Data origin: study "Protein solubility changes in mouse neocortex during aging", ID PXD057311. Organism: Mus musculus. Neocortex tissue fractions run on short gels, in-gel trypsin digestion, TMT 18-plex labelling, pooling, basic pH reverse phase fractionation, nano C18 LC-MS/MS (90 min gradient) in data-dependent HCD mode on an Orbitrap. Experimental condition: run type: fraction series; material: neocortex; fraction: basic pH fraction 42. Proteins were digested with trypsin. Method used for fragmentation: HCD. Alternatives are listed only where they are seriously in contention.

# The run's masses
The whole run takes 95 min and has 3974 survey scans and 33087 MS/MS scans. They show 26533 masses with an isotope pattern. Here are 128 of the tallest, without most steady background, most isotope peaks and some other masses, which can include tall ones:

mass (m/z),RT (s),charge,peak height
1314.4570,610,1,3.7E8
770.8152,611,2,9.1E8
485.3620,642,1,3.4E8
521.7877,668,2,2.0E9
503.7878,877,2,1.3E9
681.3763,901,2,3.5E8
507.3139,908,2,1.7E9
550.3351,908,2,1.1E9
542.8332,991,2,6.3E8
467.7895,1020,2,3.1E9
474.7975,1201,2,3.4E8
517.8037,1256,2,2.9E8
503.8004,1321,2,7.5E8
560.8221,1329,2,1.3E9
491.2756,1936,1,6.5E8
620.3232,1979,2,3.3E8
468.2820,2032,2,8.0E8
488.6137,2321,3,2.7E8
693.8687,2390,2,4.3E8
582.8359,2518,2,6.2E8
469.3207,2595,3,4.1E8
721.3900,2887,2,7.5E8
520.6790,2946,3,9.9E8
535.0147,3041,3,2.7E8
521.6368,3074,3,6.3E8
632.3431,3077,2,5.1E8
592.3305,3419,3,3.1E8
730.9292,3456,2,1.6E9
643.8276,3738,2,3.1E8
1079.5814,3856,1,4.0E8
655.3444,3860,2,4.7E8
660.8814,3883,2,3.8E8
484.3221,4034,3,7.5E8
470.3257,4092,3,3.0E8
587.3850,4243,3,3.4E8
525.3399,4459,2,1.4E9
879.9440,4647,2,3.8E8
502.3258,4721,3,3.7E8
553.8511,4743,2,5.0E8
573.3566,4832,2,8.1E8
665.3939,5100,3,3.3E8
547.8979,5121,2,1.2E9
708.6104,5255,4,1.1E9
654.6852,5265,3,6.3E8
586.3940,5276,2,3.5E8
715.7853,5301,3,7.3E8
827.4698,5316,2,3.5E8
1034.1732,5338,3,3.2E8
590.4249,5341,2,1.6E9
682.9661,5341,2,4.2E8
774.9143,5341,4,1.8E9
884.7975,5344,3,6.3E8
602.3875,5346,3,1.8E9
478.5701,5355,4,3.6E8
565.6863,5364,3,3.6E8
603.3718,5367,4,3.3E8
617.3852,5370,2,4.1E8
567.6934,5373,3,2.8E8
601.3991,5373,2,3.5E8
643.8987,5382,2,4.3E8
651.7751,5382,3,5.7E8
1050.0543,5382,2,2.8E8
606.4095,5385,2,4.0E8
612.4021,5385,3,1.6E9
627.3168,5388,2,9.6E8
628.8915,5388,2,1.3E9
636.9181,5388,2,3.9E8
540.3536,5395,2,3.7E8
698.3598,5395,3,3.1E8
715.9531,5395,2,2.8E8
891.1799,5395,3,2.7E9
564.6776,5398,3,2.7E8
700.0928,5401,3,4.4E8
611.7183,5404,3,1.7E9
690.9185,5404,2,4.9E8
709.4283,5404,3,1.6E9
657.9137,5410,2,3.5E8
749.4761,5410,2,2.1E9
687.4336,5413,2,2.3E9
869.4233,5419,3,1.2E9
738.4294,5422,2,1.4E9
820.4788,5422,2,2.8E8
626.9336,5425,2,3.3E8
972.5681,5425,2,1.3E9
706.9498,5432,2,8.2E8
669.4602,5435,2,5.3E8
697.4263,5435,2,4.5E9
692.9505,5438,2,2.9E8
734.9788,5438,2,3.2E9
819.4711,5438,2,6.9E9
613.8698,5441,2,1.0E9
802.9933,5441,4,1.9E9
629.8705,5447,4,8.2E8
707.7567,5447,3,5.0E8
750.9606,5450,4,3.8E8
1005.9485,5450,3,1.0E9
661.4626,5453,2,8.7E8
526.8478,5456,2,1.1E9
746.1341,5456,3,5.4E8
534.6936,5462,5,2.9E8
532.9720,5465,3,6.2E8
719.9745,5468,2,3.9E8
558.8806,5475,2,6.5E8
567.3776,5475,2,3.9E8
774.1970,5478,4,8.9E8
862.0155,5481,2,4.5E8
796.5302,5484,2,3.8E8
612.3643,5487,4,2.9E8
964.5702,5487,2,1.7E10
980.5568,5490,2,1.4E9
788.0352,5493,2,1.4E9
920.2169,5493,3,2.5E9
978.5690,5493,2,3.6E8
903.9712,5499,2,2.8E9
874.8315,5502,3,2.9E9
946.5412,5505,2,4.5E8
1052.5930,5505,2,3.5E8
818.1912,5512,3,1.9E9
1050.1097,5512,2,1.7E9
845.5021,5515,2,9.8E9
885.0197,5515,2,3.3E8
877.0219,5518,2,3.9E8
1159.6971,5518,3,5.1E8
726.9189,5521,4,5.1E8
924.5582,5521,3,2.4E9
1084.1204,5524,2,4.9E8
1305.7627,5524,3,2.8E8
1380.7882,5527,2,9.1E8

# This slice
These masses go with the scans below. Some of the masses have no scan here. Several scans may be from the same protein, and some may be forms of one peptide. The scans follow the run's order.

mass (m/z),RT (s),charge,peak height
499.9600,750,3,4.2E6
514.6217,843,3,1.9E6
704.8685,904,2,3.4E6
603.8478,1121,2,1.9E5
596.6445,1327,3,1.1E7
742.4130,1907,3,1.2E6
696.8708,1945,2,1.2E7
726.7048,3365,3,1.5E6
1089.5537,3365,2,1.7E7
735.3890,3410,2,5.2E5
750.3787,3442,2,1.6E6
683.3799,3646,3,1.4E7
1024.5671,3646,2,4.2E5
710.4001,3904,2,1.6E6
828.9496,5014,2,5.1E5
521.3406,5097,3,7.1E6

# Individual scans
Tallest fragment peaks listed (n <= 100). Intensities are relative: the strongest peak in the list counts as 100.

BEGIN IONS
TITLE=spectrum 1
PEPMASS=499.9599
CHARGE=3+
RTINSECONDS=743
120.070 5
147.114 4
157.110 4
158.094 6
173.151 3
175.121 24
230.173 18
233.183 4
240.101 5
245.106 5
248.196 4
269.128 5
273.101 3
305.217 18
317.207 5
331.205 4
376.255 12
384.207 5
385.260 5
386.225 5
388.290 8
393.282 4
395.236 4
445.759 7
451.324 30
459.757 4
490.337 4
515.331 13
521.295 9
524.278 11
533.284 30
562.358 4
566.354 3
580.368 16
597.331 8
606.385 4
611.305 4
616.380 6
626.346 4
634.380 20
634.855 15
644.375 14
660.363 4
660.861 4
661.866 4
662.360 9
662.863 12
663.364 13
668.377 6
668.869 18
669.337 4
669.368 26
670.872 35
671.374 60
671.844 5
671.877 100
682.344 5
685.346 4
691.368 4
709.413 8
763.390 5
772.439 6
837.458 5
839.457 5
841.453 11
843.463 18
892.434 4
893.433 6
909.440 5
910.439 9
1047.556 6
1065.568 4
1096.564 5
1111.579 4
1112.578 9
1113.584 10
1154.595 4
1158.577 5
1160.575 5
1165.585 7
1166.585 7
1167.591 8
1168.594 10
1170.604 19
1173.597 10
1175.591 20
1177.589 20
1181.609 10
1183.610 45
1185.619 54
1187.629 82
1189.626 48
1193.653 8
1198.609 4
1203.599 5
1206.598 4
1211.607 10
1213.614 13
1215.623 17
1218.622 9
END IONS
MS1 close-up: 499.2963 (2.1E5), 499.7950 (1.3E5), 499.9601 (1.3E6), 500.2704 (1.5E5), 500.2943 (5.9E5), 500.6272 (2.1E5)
Peak identities: y_1 (451.324), y_2 (580.368), y_3 (709.413), b_1 (376.255), b_3++ (331.205), b_4++ (395.236), b_5++ (459.757), b_6 (1047.556), b_6++ (524.278), y_2-H2O (562.358), b_2-NH3 (515.331), b_3-NH3 (644.375), b_4-NH3 (772.439), b_4-H2O++ (386.225), tag ion (305.217)
First choice: (+304.21)-AREQEEK(+304.21)
Estimated confidence: 0.90
Competing matches: nothing close
Protein: Microtubule-associated protein 1A (Map1a, Q9QYR6) (or a close relative)

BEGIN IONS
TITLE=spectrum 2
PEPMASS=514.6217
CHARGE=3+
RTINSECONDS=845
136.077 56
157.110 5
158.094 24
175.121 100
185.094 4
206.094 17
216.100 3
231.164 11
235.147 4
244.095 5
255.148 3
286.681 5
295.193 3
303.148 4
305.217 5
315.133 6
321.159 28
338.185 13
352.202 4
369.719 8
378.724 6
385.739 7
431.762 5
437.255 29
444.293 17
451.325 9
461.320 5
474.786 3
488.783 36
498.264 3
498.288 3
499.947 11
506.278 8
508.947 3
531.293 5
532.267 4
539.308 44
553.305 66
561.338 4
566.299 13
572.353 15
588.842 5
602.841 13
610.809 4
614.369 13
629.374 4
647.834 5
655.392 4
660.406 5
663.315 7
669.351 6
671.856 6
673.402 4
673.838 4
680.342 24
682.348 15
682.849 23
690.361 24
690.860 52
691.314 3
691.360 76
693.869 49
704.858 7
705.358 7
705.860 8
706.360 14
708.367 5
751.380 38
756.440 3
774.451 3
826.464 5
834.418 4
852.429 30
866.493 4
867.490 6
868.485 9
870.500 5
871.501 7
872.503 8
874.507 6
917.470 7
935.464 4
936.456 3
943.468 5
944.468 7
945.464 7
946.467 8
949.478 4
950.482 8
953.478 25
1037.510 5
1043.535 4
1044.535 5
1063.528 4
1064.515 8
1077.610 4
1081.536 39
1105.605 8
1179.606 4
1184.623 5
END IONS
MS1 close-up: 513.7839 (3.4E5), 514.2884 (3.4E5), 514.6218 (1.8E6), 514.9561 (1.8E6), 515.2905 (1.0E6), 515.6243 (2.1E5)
Peak identities: y_1 (175.121), y_2 (338.185), y_3 (437.255), y_4 (566.299), y_5 (680.342), y_6 (751.380), y_7 (852.429), y_8 (953.478), y_9 (1081.536), b_1 (461.320), b_1++ (231.164), b_2++ (295.193), b_5++ (431.762), b_6++ (488.783), b_7 (1105.605), b_7++ (553.305), b_8++ (602.841), y_1-H2O (157.110), y_1-NH3 (158.094), y_2-NH3 (321.159), y_5-NH3 (663.315), y_7-H2O (834.418), y_8-H2O (935.464), y_8-NH3 (936.456), y_9-H2O (1063.528), y_9-NH3 (1064.515), y_9-H2O++ (532.267), b_2-NH3 (572.353), b_2-NH3++ (286.681), b_3-NH3 (673.402), b_4-NH3 (774.451), a_7 (1077.610), parent-NH3+++ (508.947), int. NE-CO (216.100), int. NE (244.095), int. ANE (315.133), Imm-Y (136.077), tag ion (305.217)
First choice: (+304.21)-RQTTANEVYR
Estimated confidence: 0.99
Competing matches: nothing close
Protein: Protein piccolo (Pclo, Q9QYX7)

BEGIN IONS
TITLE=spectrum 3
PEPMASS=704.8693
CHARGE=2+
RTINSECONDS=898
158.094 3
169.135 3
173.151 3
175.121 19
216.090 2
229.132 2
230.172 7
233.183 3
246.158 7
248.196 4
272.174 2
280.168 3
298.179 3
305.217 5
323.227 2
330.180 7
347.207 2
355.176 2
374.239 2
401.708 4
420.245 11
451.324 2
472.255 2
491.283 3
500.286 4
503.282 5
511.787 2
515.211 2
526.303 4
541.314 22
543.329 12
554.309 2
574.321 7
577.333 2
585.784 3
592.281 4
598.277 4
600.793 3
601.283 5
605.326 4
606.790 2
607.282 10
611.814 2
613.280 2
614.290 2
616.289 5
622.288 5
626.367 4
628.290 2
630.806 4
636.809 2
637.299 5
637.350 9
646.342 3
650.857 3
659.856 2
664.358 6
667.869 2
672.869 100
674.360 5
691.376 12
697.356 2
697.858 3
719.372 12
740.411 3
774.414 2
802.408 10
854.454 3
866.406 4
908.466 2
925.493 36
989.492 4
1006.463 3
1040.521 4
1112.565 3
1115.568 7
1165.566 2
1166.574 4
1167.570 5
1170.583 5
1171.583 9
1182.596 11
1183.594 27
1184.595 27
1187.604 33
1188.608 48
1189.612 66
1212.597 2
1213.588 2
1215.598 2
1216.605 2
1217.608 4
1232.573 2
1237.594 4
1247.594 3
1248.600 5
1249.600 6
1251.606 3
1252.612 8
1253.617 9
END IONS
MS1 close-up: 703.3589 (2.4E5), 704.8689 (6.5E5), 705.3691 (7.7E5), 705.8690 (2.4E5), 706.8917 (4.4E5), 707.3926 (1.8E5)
Peak identities: y_1 (175.121), y_2 (246.158), y_3 (347.207), y_5 (543.329), y_9 (989.492), b_1 (420.245), b_2 (491.283), b_3 (605.326), b_4 (719.372), b_5 (866.406), y_1-NH3 (158.094), y_2-NH3 (229.132), y_3-NH3 (330.180), y_5-NH3 (526.303), y_6-CH4SO (626.367), y_7-CH4SO (740.411), y_8-CH4SO (854.454), y_9-CH4SO (925.493), b_5-CH4SO (802.408), b_9-H2O (1216.605), a_3 (577.333), a_4 (691.376), parent-CH4SO++ (672.869), tag ion (305.217)
First choice: (+304.21)-DANNM(+15.99)PVTAR
Estimated confidence: 0.90
Competing matches: nothing close
Protein: Peroxiredoxin-6 (Prdx6, Q6A0D0)

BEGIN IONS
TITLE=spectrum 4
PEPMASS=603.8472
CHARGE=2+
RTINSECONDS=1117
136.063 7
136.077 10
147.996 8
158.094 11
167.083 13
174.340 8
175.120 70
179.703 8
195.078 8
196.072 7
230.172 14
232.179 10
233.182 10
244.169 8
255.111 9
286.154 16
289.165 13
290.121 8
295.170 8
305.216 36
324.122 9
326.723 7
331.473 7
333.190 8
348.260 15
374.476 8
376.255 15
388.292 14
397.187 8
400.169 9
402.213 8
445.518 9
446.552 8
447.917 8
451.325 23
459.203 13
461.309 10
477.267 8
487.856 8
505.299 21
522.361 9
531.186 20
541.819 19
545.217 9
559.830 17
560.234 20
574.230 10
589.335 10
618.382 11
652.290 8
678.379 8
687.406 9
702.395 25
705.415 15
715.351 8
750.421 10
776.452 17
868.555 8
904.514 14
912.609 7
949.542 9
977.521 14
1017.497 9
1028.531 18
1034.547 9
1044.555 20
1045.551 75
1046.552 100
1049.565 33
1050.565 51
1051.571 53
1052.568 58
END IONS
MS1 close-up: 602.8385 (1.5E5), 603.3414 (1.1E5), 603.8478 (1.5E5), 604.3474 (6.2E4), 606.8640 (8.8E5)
Peak identities: y_1 (175.120), y_6 (702.395), b_1 (376.255), b_2 (505.299), b_3 (618.382), b_4 (705.415), b_5 (776.452), b_6 (904.514), y_1-NH3 (158.094), y_2-NH3 (286.154), b_4-H2O (687.406), a_1 (348.260), tag ion (305.216)
First choice: (+304.21)-AEISAQQR
Estimated confidence: 0.99
Competing matches: nothing close
Protein: Tectonic-2 (Tctn2, Q2MV57)

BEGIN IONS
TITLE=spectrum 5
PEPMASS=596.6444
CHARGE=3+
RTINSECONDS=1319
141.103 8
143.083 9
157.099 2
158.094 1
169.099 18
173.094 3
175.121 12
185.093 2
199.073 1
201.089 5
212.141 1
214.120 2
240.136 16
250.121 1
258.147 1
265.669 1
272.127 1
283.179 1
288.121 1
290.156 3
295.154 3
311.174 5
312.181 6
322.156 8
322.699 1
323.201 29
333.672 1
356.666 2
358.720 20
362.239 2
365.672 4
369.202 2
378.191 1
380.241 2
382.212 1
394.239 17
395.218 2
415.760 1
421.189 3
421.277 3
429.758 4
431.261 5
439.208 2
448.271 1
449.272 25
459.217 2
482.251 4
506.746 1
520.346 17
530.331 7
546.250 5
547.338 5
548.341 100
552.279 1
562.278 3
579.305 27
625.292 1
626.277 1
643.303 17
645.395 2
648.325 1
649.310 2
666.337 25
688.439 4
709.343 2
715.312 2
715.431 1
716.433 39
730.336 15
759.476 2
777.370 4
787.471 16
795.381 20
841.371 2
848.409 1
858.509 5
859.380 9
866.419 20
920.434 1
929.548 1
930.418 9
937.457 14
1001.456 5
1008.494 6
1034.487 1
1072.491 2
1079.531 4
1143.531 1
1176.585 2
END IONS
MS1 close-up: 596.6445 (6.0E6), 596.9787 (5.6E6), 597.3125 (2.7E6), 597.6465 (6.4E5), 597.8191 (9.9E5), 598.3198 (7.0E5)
Peak identities: y_1 (175.121), y_2 (312.181), y_3 (459.217), y_4 (546.250), y_5 (643.303), y_5++ (322.156), y_6 (730.336), y_6++ (365.672), y_7 (859.380), y_8 (930.418), y_9 (1001.456), y_10 (1072.491), y_11 (1143.531), b_1 (362.239), b_2 (449.272), b_3 (548.341), b_4 (645.395), b_5 (716.433), b_6 (787.471), b_7 (858.509), b_8 (929.548), y_1-NH3 (158.094), y_2-NH3 (295.154), y_3-CH4SO (395.218), y_4-CH4SO (482.251), y_5-CH4SO (579.305), y_5-H2O (625.292), y_5-NH3 (626.277), y_5-CH4SO++ (290.156), y_6-CH4SO (666.337), y_6-CH4SO++ (333.672), y_6-H2O++ (356.666), y_7-CH4SO (795.381), y_7-H2O (841.371), y_7-H2O++ (421.189), y_8-CH4SO (866.419), y_9-CH4SO (937.457), y_10-CH4SO (1008.494), y_11-CH4SO (1079.531), y_12-CH4SO (1176.585), b_2-H2O (431.261), b_3-H2O (530.331), a_2 (421.277), a_3 (520.346), a_5 (688.439), a_6 (759.476), int. PA-CO (141.103), int. AA (143.083), int. SP-CO (157.099), int. PA (169.099), int. AE-CO (173.094), int. SP (185.093), int. AE (201.089), int. AAA (214.120), int. PAA (240.136), int. AAE (272.127), int. AES (288.121), int. PAAA (311.174), int. PAAAA (382.212)
First choice: (+304.21)-GSVPAAAAESPSM(+15.99)HR
Estimated confidence: 0.99
Competing matches: nothing close
Protein: Protein piccolo (Pclo, Q9QYX7)

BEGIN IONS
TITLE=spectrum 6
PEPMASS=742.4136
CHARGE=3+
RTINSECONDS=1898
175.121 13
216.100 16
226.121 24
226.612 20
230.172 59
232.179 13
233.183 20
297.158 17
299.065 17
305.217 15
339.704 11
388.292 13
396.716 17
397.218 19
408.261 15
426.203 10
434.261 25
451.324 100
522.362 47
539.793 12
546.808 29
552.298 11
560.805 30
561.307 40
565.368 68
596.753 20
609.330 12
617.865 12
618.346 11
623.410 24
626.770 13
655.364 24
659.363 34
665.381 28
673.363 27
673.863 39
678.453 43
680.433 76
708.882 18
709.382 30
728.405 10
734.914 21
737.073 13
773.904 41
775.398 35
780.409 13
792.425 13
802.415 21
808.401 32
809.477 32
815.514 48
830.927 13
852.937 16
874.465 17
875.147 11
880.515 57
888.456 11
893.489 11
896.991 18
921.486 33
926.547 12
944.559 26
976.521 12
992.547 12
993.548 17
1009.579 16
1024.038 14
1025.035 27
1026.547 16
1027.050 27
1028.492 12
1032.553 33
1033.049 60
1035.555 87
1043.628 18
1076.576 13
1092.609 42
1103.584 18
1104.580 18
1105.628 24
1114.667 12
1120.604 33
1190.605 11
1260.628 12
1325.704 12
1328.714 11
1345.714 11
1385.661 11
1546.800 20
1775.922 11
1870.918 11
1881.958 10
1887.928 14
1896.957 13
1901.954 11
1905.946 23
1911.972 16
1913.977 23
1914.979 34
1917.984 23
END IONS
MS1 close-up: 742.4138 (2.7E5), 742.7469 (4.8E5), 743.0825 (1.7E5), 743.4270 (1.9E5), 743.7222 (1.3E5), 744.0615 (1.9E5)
Peak identities: y_1 (451.324), y_2 (522.362), y_3 (623.410), y_4 (680.433), y_5 (809.477), y_6 (880.515), y_8 (1105.628), b_1 (434.261), b_4 (792.425), b_4++ (396.716), b_6 (992.547), b_7 (1120.604), b_7++ (560.805), b_8++ (609.330), b_9 (1345.714), b_9++ (673.363), b_10++ (708.882), y_10-NH3++ (659.363), b_4-NH3 (775.398), b_5-NH3 (874.465), b_7-NH3 (1103.584), a_7 (1092.609), int. PQA (297.158), int. PQAE (426.203), tag ion (305.217), b_7++ isotope (561.307), b_9++ isotope (673.863), b_10++ isotope (709.382), b_7-NH3 isotope (1104.580)
First choice: (+304.21)-ESRDVTQPQAEGTAK(+304.21)
Estimated confidence: 0.99
Competing matches: nothing close
Protein: Protein piccolo (Pclo, Q9QYX7)

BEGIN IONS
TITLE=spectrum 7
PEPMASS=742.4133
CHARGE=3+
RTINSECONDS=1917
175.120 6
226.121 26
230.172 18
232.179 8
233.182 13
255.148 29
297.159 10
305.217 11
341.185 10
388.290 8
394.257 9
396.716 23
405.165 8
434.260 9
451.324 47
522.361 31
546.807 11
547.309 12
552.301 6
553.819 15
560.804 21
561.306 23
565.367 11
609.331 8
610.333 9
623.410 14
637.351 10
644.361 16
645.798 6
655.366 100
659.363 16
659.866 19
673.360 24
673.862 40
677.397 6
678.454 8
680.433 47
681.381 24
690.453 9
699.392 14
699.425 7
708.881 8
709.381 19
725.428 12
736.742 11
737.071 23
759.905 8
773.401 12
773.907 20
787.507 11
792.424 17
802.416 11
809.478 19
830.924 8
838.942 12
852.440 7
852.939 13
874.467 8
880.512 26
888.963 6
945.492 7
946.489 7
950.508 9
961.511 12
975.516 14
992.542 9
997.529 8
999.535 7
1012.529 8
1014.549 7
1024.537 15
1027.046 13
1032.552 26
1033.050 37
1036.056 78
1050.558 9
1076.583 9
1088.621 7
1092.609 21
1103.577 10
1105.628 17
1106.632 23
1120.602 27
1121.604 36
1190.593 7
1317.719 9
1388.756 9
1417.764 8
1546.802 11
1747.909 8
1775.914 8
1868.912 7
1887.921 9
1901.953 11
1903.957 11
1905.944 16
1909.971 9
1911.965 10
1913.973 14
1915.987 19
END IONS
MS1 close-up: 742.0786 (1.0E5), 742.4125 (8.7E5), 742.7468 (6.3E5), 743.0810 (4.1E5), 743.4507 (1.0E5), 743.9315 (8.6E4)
The same precursor as scan 6 and at about the same time. Recurring here: that scan's b_10++, y_1, y_2, y_3, y_4, y_5, y_6 and y_8.
Peak identities: y_1 (451.324), y_2 (522.361), y_3 (623.410), y_4 (680.433), y_5 (809.478), y_6 (880.512), y_8 (1105.628), b_1 (434.260), b_3 (677.397), b_4 (792.424), b_4++ (396.716), b_6 (992.542), b_7 (1120.602), b_7++ (560.804), b_8++ (609.331), b_9++ (673.360), b_10++ (708.881), b_11++ (773.401), b_13++ (852.440), y_10-NH3 (1317.719), y_10-NH3++ (659.363), b_5-NH3 (874.467), b_6-NH3 (975.516), b_7-NH3 (1103.577), a_7 (1092.609), parent-NH3+++ (736.742), int. PQA (297.159), tag ion (305.217), b_7++ isotope (561.306), y_10-NH3++ isotope (659.866), parent-NH3+++ isotope (737.071), b_11++ isotope (773.907), b_13++ isotope (852.939), y_8 isotope (1106.632), b_7 isotope (1121.604)
First choice: (+304.21)-ESRDVTQPQAEGTAK(+304.21)
Estimated confidence: 0.99
Competing matches: nothing close
Protein: Protein piccolo (Pclo, Q9QYX7)

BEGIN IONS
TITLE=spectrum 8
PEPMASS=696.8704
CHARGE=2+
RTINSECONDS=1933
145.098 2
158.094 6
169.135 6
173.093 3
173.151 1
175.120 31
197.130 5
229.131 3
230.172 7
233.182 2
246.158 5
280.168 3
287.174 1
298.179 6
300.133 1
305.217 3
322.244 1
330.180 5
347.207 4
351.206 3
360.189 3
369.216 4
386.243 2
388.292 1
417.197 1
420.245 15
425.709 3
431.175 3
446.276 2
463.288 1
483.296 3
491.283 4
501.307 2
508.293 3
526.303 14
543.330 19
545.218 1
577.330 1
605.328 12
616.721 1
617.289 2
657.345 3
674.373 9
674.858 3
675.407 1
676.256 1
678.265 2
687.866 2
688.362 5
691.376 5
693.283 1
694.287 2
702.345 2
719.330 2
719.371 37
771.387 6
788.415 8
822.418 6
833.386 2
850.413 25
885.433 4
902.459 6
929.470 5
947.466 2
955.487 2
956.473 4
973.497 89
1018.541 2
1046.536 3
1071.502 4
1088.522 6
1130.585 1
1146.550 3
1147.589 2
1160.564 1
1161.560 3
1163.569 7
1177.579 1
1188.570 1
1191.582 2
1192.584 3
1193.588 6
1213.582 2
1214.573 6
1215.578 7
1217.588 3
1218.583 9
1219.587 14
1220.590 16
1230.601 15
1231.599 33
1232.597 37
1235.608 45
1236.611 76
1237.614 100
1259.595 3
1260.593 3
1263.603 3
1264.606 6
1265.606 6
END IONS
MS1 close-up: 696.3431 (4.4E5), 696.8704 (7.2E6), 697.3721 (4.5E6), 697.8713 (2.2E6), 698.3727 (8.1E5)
Against scan 3, the neutral mass is about 16.00 Da lighter. Recurring here: that scan's b_1, b_2, b_3, b_4, y_1, y_2, y_3 and y_5. Shifted by that mass: scan 3's b_5 to 850.413, y_9 to 973.497.
Peak identities: y_1 (175.120), y_2 (246.158), y_3 (347.207), y_4 (446.276), y_5 (543.330), y_6 (674.373), y_7 (788.415), y_8 (902.459), y_9 (973.497), b_1 (420.245), b_2 (491.283), b_3 (605.328), b_4 (719.371), b_5 (850.413), b_6 (947.466), b_7 (1046.536), b_8 (1147.589), y_1-NH3 (158.094), y_2-NH3 (229.131), y_3-NH3 (330.180), y_5-NH3 (526.303), y_6-NH3 (657.345), y_7-NH3 (771.387), y_8-NH3 (885.433), y_9-H2O (955.487), y_9-NH3 (956.473), b_4-NH3 (702.345), b_5-NH3 (833.386), a_2 (463.288), a_3 (577.330), a_4 (691.376), a_5 (822.418), a_7 (1018.541), parent-H2O++ (687.866), parent-NH3++ (688.362), int. PVT-H2O (280.168), int. PVT (298.179), int. ANN (300.133), int. PVTA (369.216), int. ANNM (431.175), tag ion (305.217)
First choice: (+304.21)-DANNMPVTAR
Estimated confidence: 0.99
Competing matches: nothing close
Protein: Peroxiredoxin-6 (Prdx6, Q6A0D0)

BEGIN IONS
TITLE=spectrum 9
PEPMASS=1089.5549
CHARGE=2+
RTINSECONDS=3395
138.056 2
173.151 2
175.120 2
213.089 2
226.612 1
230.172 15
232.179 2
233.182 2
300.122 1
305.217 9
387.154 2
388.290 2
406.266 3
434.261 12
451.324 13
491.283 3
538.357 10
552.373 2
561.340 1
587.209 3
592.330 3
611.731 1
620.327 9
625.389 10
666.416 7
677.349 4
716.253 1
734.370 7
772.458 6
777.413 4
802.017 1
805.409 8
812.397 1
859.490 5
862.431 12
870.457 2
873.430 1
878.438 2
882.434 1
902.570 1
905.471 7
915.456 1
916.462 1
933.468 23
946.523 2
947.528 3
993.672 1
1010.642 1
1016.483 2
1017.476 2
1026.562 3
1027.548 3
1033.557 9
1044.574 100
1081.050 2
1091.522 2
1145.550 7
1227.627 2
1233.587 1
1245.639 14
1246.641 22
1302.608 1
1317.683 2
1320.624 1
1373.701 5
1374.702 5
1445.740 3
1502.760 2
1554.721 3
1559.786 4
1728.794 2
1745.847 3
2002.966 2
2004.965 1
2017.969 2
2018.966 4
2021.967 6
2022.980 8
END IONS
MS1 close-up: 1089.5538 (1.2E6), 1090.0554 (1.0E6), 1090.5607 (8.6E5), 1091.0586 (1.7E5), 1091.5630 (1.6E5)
Peak identities: y_1 (451.324), y_2 (538.357), y_3 (625.389), y_4 (772.458), y_5 (859.490), y_6 (946.523), y_7 (1033.557), y_9 (1245.639), y_11 (1373.701), b_1 (434.261), b_2 (491.283), b_3 (620.327), b_4 (677.349), b_5 (734.370), b_6 (805.409), b_7 (862.431), b_8 (933.468), b_10 (1145.550), y_9-H2O (1227.627), b_8-H2O (915.456), a_1 (406.266), a_3 (592.330), a_6 (777.413), a_8 (905.471), parent-NH3++ (1081.050), int. PDS (300.122), int. PDSS (387.154), tag ion (305.217), b_8-H2O isotope (916.462), y_11 isotope (1374.702)
First choice: (+304.21)-EGEGGAGAPDSSSFSSK(+304.21)
Estimated confidence: 0.99
Competing matches: nothing close
Protein: Microtubule-associated protein 1A (Map1a, Q9QYR6)

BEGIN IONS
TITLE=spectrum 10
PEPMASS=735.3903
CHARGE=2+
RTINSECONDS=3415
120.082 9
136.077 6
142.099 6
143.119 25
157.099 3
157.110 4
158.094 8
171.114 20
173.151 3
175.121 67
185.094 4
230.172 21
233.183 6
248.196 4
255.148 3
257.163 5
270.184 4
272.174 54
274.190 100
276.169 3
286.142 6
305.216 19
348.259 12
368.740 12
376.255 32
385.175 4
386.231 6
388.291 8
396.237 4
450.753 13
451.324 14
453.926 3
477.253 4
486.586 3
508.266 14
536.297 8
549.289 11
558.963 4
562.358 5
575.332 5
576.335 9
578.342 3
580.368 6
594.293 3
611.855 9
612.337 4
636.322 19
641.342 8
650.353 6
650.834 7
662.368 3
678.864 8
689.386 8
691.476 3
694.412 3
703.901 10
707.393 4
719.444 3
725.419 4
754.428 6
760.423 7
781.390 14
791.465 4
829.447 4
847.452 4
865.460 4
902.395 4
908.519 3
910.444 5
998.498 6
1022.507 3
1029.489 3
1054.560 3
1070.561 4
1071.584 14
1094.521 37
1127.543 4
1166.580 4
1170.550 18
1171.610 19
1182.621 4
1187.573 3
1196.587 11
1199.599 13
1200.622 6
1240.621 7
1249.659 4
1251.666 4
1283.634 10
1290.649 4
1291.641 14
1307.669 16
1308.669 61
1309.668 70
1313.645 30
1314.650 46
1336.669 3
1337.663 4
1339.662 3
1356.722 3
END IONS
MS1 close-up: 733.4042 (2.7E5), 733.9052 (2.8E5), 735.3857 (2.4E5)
Peak identities: y_1 (175.121), y_2 (274.190), y_7 (781.390), y_10 (1094.521), b_1 (376.255), b_4 (689.386), b_5 (760.423), b_6 (847.452), b_9 (1196.587), y_1-H2O (157.110), y_1-NH3 (158.094), y_2-NH3 (257.163), b_6-H2O (829.447), a_1 (348.259), int. PSEA (385.175), Imm-F (120.082), tag ion (305.216)
First choice: (+304.21)-APSEASFSDVR
Estimated confidence: 0.99
Competing matches: nothing close
Protein: Conserved oligomeric Golgi complex subunit 3 (Cog3, Q8CI04)

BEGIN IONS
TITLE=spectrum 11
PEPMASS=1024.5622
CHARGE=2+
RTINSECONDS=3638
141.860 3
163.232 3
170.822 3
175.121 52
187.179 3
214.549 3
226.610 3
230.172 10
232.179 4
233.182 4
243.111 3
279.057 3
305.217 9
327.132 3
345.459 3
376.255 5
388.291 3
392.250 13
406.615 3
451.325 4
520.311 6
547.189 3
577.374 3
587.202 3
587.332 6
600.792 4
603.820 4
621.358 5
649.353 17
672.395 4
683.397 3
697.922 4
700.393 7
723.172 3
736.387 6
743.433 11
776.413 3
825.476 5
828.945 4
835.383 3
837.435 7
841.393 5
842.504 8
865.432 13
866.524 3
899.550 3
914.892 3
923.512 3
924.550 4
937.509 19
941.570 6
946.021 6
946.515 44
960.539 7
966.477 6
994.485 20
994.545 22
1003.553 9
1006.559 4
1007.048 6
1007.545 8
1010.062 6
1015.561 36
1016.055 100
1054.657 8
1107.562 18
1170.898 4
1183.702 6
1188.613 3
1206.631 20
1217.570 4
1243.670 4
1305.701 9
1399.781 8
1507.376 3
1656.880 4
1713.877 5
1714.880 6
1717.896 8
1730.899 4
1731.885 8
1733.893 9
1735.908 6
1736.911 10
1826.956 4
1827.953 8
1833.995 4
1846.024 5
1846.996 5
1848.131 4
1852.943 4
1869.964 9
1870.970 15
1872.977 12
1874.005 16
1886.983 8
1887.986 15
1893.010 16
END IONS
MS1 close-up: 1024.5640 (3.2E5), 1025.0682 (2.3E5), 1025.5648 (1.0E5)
Peak identities: y_1 (175.121), y_7 (672.395), y_8 (743.433), y_9 (842.504), y_10 (941.570), y_11 (1054.657), y_12 (1183.702), y_14 (1399.781), y_14++ (700.393), y_16 (1656.880), y_16++ (828.945), b_1 (392.250), b_2 (520.311), b_3 (649.353), b_4 (736.387), b_5 (865.432), b_7 (1107.562), b_8 (1206.631), b_9 (1305.701), b_15 (1717.896), b_16 (1874.005), b_16++ (937.509), y_9-NH3 (825.476), y_10-NH3 (924.550), b_8-H2O (1188.613), a_3 (621.358), a_5 (837.435), a_16 (1846.024), parent-H2O++ (1015.561), parent-NH3++ (1016.055), int. AGGG (243.111), tag ion (305.217)
First choice: (+304.21)-SQESEELVVAGGGGLRR
Estimated confidence: 0.99
Competing matches: nothing close
Protein: Protein piccolo (Pclo, Q9QYX7)

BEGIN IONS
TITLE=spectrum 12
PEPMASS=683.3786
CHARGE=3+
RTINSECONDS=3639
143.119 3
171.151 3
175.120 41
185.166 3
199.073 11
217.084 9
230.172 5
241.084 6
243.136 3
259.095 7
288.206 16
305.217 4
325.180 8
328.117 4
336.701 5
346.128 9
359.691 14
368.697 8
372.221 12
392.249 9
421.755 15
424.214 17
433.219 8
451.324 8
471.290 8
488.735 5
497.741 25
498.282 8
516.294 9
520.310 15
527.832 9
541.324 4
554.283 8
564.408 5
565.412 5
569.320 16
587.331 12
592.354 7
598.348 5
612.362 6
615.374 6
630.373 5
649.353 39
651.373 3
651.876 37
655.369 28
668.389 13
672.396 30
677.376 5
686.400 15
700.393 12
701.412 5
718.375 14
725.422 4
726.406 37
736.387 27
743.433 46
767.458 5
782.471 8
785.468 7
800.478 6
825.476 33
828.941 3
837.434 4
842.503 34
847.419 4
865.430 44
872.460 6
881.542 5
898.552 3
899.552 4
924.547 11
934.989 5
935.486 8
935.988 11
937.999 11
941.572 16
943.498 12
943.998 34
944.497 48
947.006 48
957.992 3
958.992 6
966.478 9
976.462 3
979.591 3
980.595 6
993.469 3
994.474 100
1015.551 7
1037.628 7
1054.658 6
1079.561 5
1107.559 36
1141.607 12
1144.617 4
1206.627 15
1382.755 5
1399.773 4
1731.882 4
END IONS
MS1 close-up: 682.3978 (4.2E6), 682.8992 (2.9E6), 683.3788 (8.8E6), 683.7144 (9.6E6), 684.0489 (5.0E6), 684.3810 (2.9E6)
The same neutral mass as scan 11, at another charge and at about the same time. Shared peaks include scan 11's y_7, y_8, y_9, y_10, y_11, y_14, y_14++ and y_16++.
Peak identities: y_1 (175.120), y_6 (615.374), y_7 (672.396), y_7++ (336.701), y_8 (743.433), y_8++ (372.221), y_9 (842.503), y_9++ (421.755), y_10 (941.572), y_10++ (471.290), y_11 (1054.658), y_11++ (527.832), y_12++ (592.354), y_14 (1399.773), y_14++ (700.393), y_16++ (828.941), b_1 (392.249), b_2 (520.310), b_3 (649.353), b_4 (736.387), b_5 (865.430), b_6 (994.474), b_7 (1107.559), b_8 (1206.627), y_5-NH3 (541.324), y_6-NH3 (598.348), y_7-NH3 (655.369), y_8-NH3 (726.406), y_9-NH3 (825.476), y_10-NH3 (924.547), y_11-NH3 (1037.628), y_14-NH3 (1382.755), b_4-H2O (718.375), b_5-H2O (847.419), b_6-H2O (976.462), a_5 (837.434), a_6 (966.478), a_7 (1079.561), parent-H2O+++ (677.376), int. ES-H2O (199.073), int. ES (217.084), int. EE-H2O (241.084), int. EL (243.136), int. EE (259.095), int. ESE-H2O (328.117), int. ESE (346.128), tag ion (305.217)
First choice: (+304.21)-SQESEELVVAGGGGLRR
Estimated confidence: 0.99
Competing matches: nothing close
Protein: Protein piccolo (Pclo, Q9QYX7)

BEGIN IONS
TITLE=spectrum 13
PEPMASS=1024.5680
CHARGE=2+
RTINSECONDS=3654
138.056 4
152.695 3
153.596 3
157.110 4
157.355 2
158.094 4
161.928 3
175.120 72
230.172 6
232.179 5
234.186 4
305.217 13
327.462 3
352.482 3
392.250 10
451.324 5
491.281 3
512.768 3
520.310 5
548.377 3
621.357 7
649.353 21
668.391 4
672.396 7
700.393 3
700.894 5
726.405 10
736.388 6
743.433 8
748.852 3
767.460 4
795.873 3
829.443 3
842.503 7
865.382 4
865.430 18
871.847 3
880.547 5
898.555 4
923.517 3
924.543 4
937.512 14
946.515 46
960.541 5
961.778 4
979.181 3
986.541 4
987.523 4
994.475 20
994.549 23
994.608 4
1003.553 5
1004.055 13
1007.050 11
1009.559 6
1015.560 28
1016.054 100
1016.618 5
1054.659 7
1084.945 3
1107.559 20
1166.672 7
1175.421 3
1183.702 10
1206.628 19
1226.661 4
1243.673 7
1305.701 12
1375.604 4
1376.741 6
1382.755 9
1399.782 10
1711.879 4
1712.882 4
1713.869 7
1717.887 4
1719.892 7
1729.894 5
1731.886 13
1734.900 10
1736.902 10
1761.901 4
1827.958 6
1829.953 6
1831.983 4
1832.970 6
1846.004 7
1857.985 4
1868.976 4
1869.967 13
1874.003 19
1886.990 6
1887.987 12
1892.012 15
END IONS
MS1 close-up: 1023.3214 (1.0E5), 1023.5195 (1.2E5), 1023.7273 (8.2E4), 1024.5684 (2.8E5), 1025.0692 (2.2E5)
The same neutral mass as scan 12, in a different charge state and at about the same time. Recurring here: that scan's b_8, y_1, y_7, y_8, y_9, y_11, y_14 and y_14++.
Peak identities: y_1 (175.120), y_7 (672.396), y_8 (743.433), y_9 (842.503), y_11 (1054.659), y_12 (1183.702), y_14 (1399.782), y_14++ (700.393), b_1 (392.250), b_2 (520.310), b_3 (649.353), b_4 (736.388), b_5 (865.430), b_6 (994.475), b_7 (1107.559), b_8 (1206.628), b_9 (1305.701), b_10 (1376.741), b_16 (1874.003), b_16++ (937.512), y_1-H2O (157.110), y_1-NH3 (158.094), y_8-NH3 (726.405), y_10-NH3 (924.543), y_12-NH3 (1166.672), y_14-NH3 (1382.755), a_3 (621.357), parent-H2O++ (1015.560), parent-NH3++ (1016.054), tag ion (305.217), y_14++ isotope (700.894)
First choice: (+304.21)-SQESEELVVAGGGGLRR
Estimated confidence: 0.99
Competing matches: nothing close
Protein: Protein piccolo (Pclo, Q9QYX7)

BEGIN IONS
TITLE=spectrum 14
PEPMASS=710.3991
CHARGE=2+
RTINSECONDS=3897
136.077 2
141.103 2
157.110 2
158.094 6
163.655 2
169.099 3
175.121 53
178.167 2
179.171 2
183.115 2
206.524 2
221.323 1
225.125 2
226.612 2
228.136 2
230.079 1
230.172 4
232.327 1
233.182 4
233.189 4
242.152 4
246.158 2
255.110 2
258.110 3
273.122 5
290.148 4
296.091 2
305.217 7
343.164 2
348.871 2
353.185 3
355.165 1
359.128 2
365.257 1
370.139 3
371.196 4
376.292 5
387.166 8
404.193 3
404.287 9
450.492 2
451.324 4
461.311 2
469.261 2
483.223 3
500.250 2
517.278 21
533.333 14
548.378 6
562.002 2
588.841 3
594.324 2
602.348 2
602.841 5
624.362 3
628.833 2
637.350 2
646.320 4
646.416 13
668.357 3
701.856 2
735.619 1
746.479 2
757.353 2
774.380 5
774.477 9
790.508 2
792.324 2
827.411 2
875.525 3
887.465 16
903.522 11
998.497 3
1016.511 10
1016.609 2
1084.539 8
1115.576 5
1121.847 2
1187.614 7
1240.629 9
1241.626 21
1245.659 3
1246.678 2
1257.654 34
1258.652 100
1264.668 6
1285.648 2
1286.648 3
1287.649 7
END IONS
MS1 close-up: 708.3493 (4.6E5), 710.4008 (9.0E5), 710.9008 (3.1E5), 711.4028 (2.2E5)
Peak identities: y_1 (175.121), y_2 (290.148), y_3 (404.193), y_4 (517.278), y_5 (646.320), y_6 (774.380), y_7 (887.465), y_8 (1016.511), b_1 (404.287), b_2 (533.333), b_3 (646.416), b_4 (774.477), b_5 (903.522), b_6 (1016.609), y_1-H2O (157.110), y_1-NH3 (158.094), y_2-NH3 (273.122), y_3-NH3 (387.166), y_4-NH3 (500.250), y_6-NH3 (757.353), y_8-H2O (998.497), a_1 (376.292), a_4 (746.479), a_5 (875.525), int. LND (343.164), int. ELQ-H2O (353.185), int. ELQ (371.196), tag ion (305.217)
First choice: (+304.21)-VELQELNDR
Estimated confidence: 0.99
Competing matches: nothing close
Protein: Vimentin (Vim, P20152) (or a close relative)

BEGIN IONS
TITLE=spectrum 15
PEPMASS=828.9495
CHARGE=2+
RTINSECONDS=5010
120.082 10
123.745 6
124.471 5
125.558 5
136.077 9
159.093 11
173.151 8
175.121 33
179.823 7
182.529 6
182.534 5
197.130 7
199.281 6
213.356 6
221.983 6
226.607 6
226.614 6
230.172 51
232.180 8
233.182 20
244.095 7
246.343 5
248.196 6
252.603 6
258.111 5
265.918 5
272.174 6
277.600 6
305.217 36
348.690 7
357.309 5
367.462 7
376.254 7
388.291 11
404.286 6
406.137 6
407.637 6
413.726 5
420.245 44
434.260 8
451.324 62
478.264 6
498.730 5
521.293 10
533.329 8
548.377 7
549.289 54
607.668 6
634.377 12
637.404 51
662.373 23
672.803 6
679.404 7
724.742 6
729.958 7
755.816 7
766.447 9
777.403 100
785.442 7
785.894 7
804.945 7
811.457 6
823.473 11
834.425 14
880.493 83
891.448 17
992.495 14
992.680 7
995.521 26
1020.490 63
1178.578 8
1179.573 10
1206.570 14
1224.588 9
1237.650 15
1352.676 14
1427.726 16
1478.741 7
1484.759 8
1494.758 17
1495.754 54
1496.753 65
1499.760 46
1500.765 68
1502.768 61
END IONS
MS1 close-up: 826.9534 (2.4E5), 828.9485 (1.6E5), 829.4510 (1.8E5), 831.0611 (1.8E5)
Peak identities: y_1 (451.324), y_2 (637.404), y_3 (766.447), y_4 (823.473), y_5 (880.493), y_6 (995.521), y_8 (1237.650), b_1 (420.245), b_2 (549.289), b_3 (662.373), b_4 (777.403), b_5 (834.425), b_6 (891.448), b_7 (1020.490), b_8 (1206.570), a_2 (521.293), a_3 (634.377), a_7 (992.495), a_8 (1178.578), int. GGE (244.095), Imm-W (159.093), tag ion (305.217), a_8 isotope (1179.573)
First choice: (+304.21)-DELDGGEWK(+304.21)
Estimated confidence: 0.99
Competing matches: nothing close
Protein: Integrin alpha-7 (Itga7, Q61738)

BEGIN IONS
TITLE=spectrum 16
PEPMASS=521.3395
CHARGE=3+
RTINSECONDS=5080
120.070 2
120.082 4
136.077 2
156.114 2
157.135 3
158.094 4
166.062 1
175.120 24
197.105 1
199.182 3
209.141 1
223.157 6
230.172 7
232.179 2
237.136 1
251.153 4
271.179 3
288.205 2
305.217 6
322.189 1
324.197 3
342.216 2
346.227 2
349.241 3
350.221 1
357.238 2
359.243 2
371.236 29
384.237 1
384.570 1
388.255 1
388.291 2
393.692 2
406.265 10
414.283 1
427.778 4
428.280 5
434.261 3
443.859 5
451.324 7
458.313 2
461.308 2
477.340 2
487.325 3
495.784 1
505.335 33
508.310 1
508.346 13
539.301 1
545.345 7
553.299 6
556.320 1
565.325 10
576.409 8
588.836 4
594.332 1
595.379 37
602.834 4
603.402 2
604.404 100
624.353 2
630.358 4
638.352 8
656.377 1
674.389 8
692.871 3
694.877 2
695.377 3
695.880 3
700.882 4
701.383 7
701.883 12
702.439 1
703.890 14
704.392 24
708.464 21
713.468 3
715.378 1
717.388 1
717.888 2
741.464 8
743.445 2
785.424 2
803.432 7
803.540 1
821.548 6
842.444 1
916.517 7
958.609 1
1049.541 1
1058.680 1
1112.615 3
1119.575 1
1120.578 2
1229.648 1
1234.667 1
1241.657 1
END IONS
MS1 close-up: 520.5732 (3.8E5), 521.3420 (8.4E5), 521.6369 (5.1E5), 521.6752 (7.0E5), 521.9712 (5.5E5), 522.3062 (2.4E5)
Peak identities: y_1 (451.324), y_2 (508.346), y_3 (595.379), y_4 (708.464), y_5 (821.548), y_6 (958.609), b_1 (406.265), b_2 (505.335), b_3 (604.404), b_4 (741.464), b_4++ (371.236), b_5++ (427.778), y_5-H2O (803.540), b_2-H2O (487.325), a_2 (477.340), a_3 (576.409), a_4 (713.468), int. VH-CO (209.141), int. HL-CO (223.157), int. VH (237.136), int. HL (251.153), int. VHL (350.221), tag ion (305.217)
First choice: (+304.21)-TVVHLLSGK(+304.21)
Estimated confidence: 0.99
Competing matches: nothing close
Protein: Treacle protein (Tcof1, O08784)
Looks chimeric with: (+304.21)-EGRLEESVALR (3+), giving y_1 (175.120), y_2 (288.205), y_3 (359.243), y_4 (458.313), y_5 (545.345), y_6 (674.389), y_7 (803.432), y_8 (916.517)

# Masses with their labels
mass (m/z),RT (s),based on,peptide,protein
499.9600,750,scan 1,(+304.21)-AREQEEK(+304.21),Map1a (or a close relative)
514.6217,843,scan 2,(+304.21)-RQTTANEVYR,Pclo
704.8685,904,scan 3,(+304.21)-DANNM(+15.99)PVTAR,Prdx6
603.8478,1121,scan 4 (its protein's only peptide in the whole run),(+304.21)-AEISAQQR,Tctn2 (rests on one peptide)
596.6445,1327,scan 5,(+304.21)-GSVPAAAAESPSM(+15.99)HR,Pclo
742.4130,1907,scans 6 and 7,(+304.21)-ESRDVTQPQAEGTAK(+304.21),Pclo
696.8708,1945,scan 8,(+304.21)-DANNMPVTAR,Prdx6
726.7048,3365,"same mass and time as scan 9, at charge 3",(+304.21)-EGEGGAGAPDSSSFSSK(+304.21),Map1a
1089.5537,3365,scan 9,(+304.21)-EGEGGAGAPDSSSFSSK(+304.21),Map1a
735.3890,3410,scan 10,(+304.21)-APSEASFSDVR,Cog3
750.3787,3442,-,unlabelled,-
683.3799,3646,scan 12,(+304.21)-SQESEELVVAGGGGLRR,Pclo
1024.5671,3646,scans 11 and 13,(+304.21)-SQESEELVVAGGGGLRR,Pclo
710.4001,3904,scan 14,(+304.21)-VELQELNDR,Vim (or a close relative)
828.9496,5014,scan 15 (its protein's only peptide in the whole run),(+304.21)-DELDGGEWK(+304.21),Itga7 (rests on one peptide)
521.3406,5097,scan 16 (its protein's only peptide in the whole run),(+304.21)-TVVHLLSGK(+304.21),Tcof1 (rests on one peptide)

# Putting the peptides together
- Scans 1 and 9: 2 peptides of Microtubule-associated protein 1A (Map1a, Q9QYR6). These scans cover residues 1613-1619 and 1888-1904 of its 2776 residues. 1 of the peptides could also come from a close relative.
- Scans 2, 5, 6, 7, 11, 12 and 13: 4 peptides of Protein piccolo (Pclo, Q9QYX7). These scans cover residues 66-80, 1250-1264, 1585-1601 and 2684-2693 of its 5068 residues.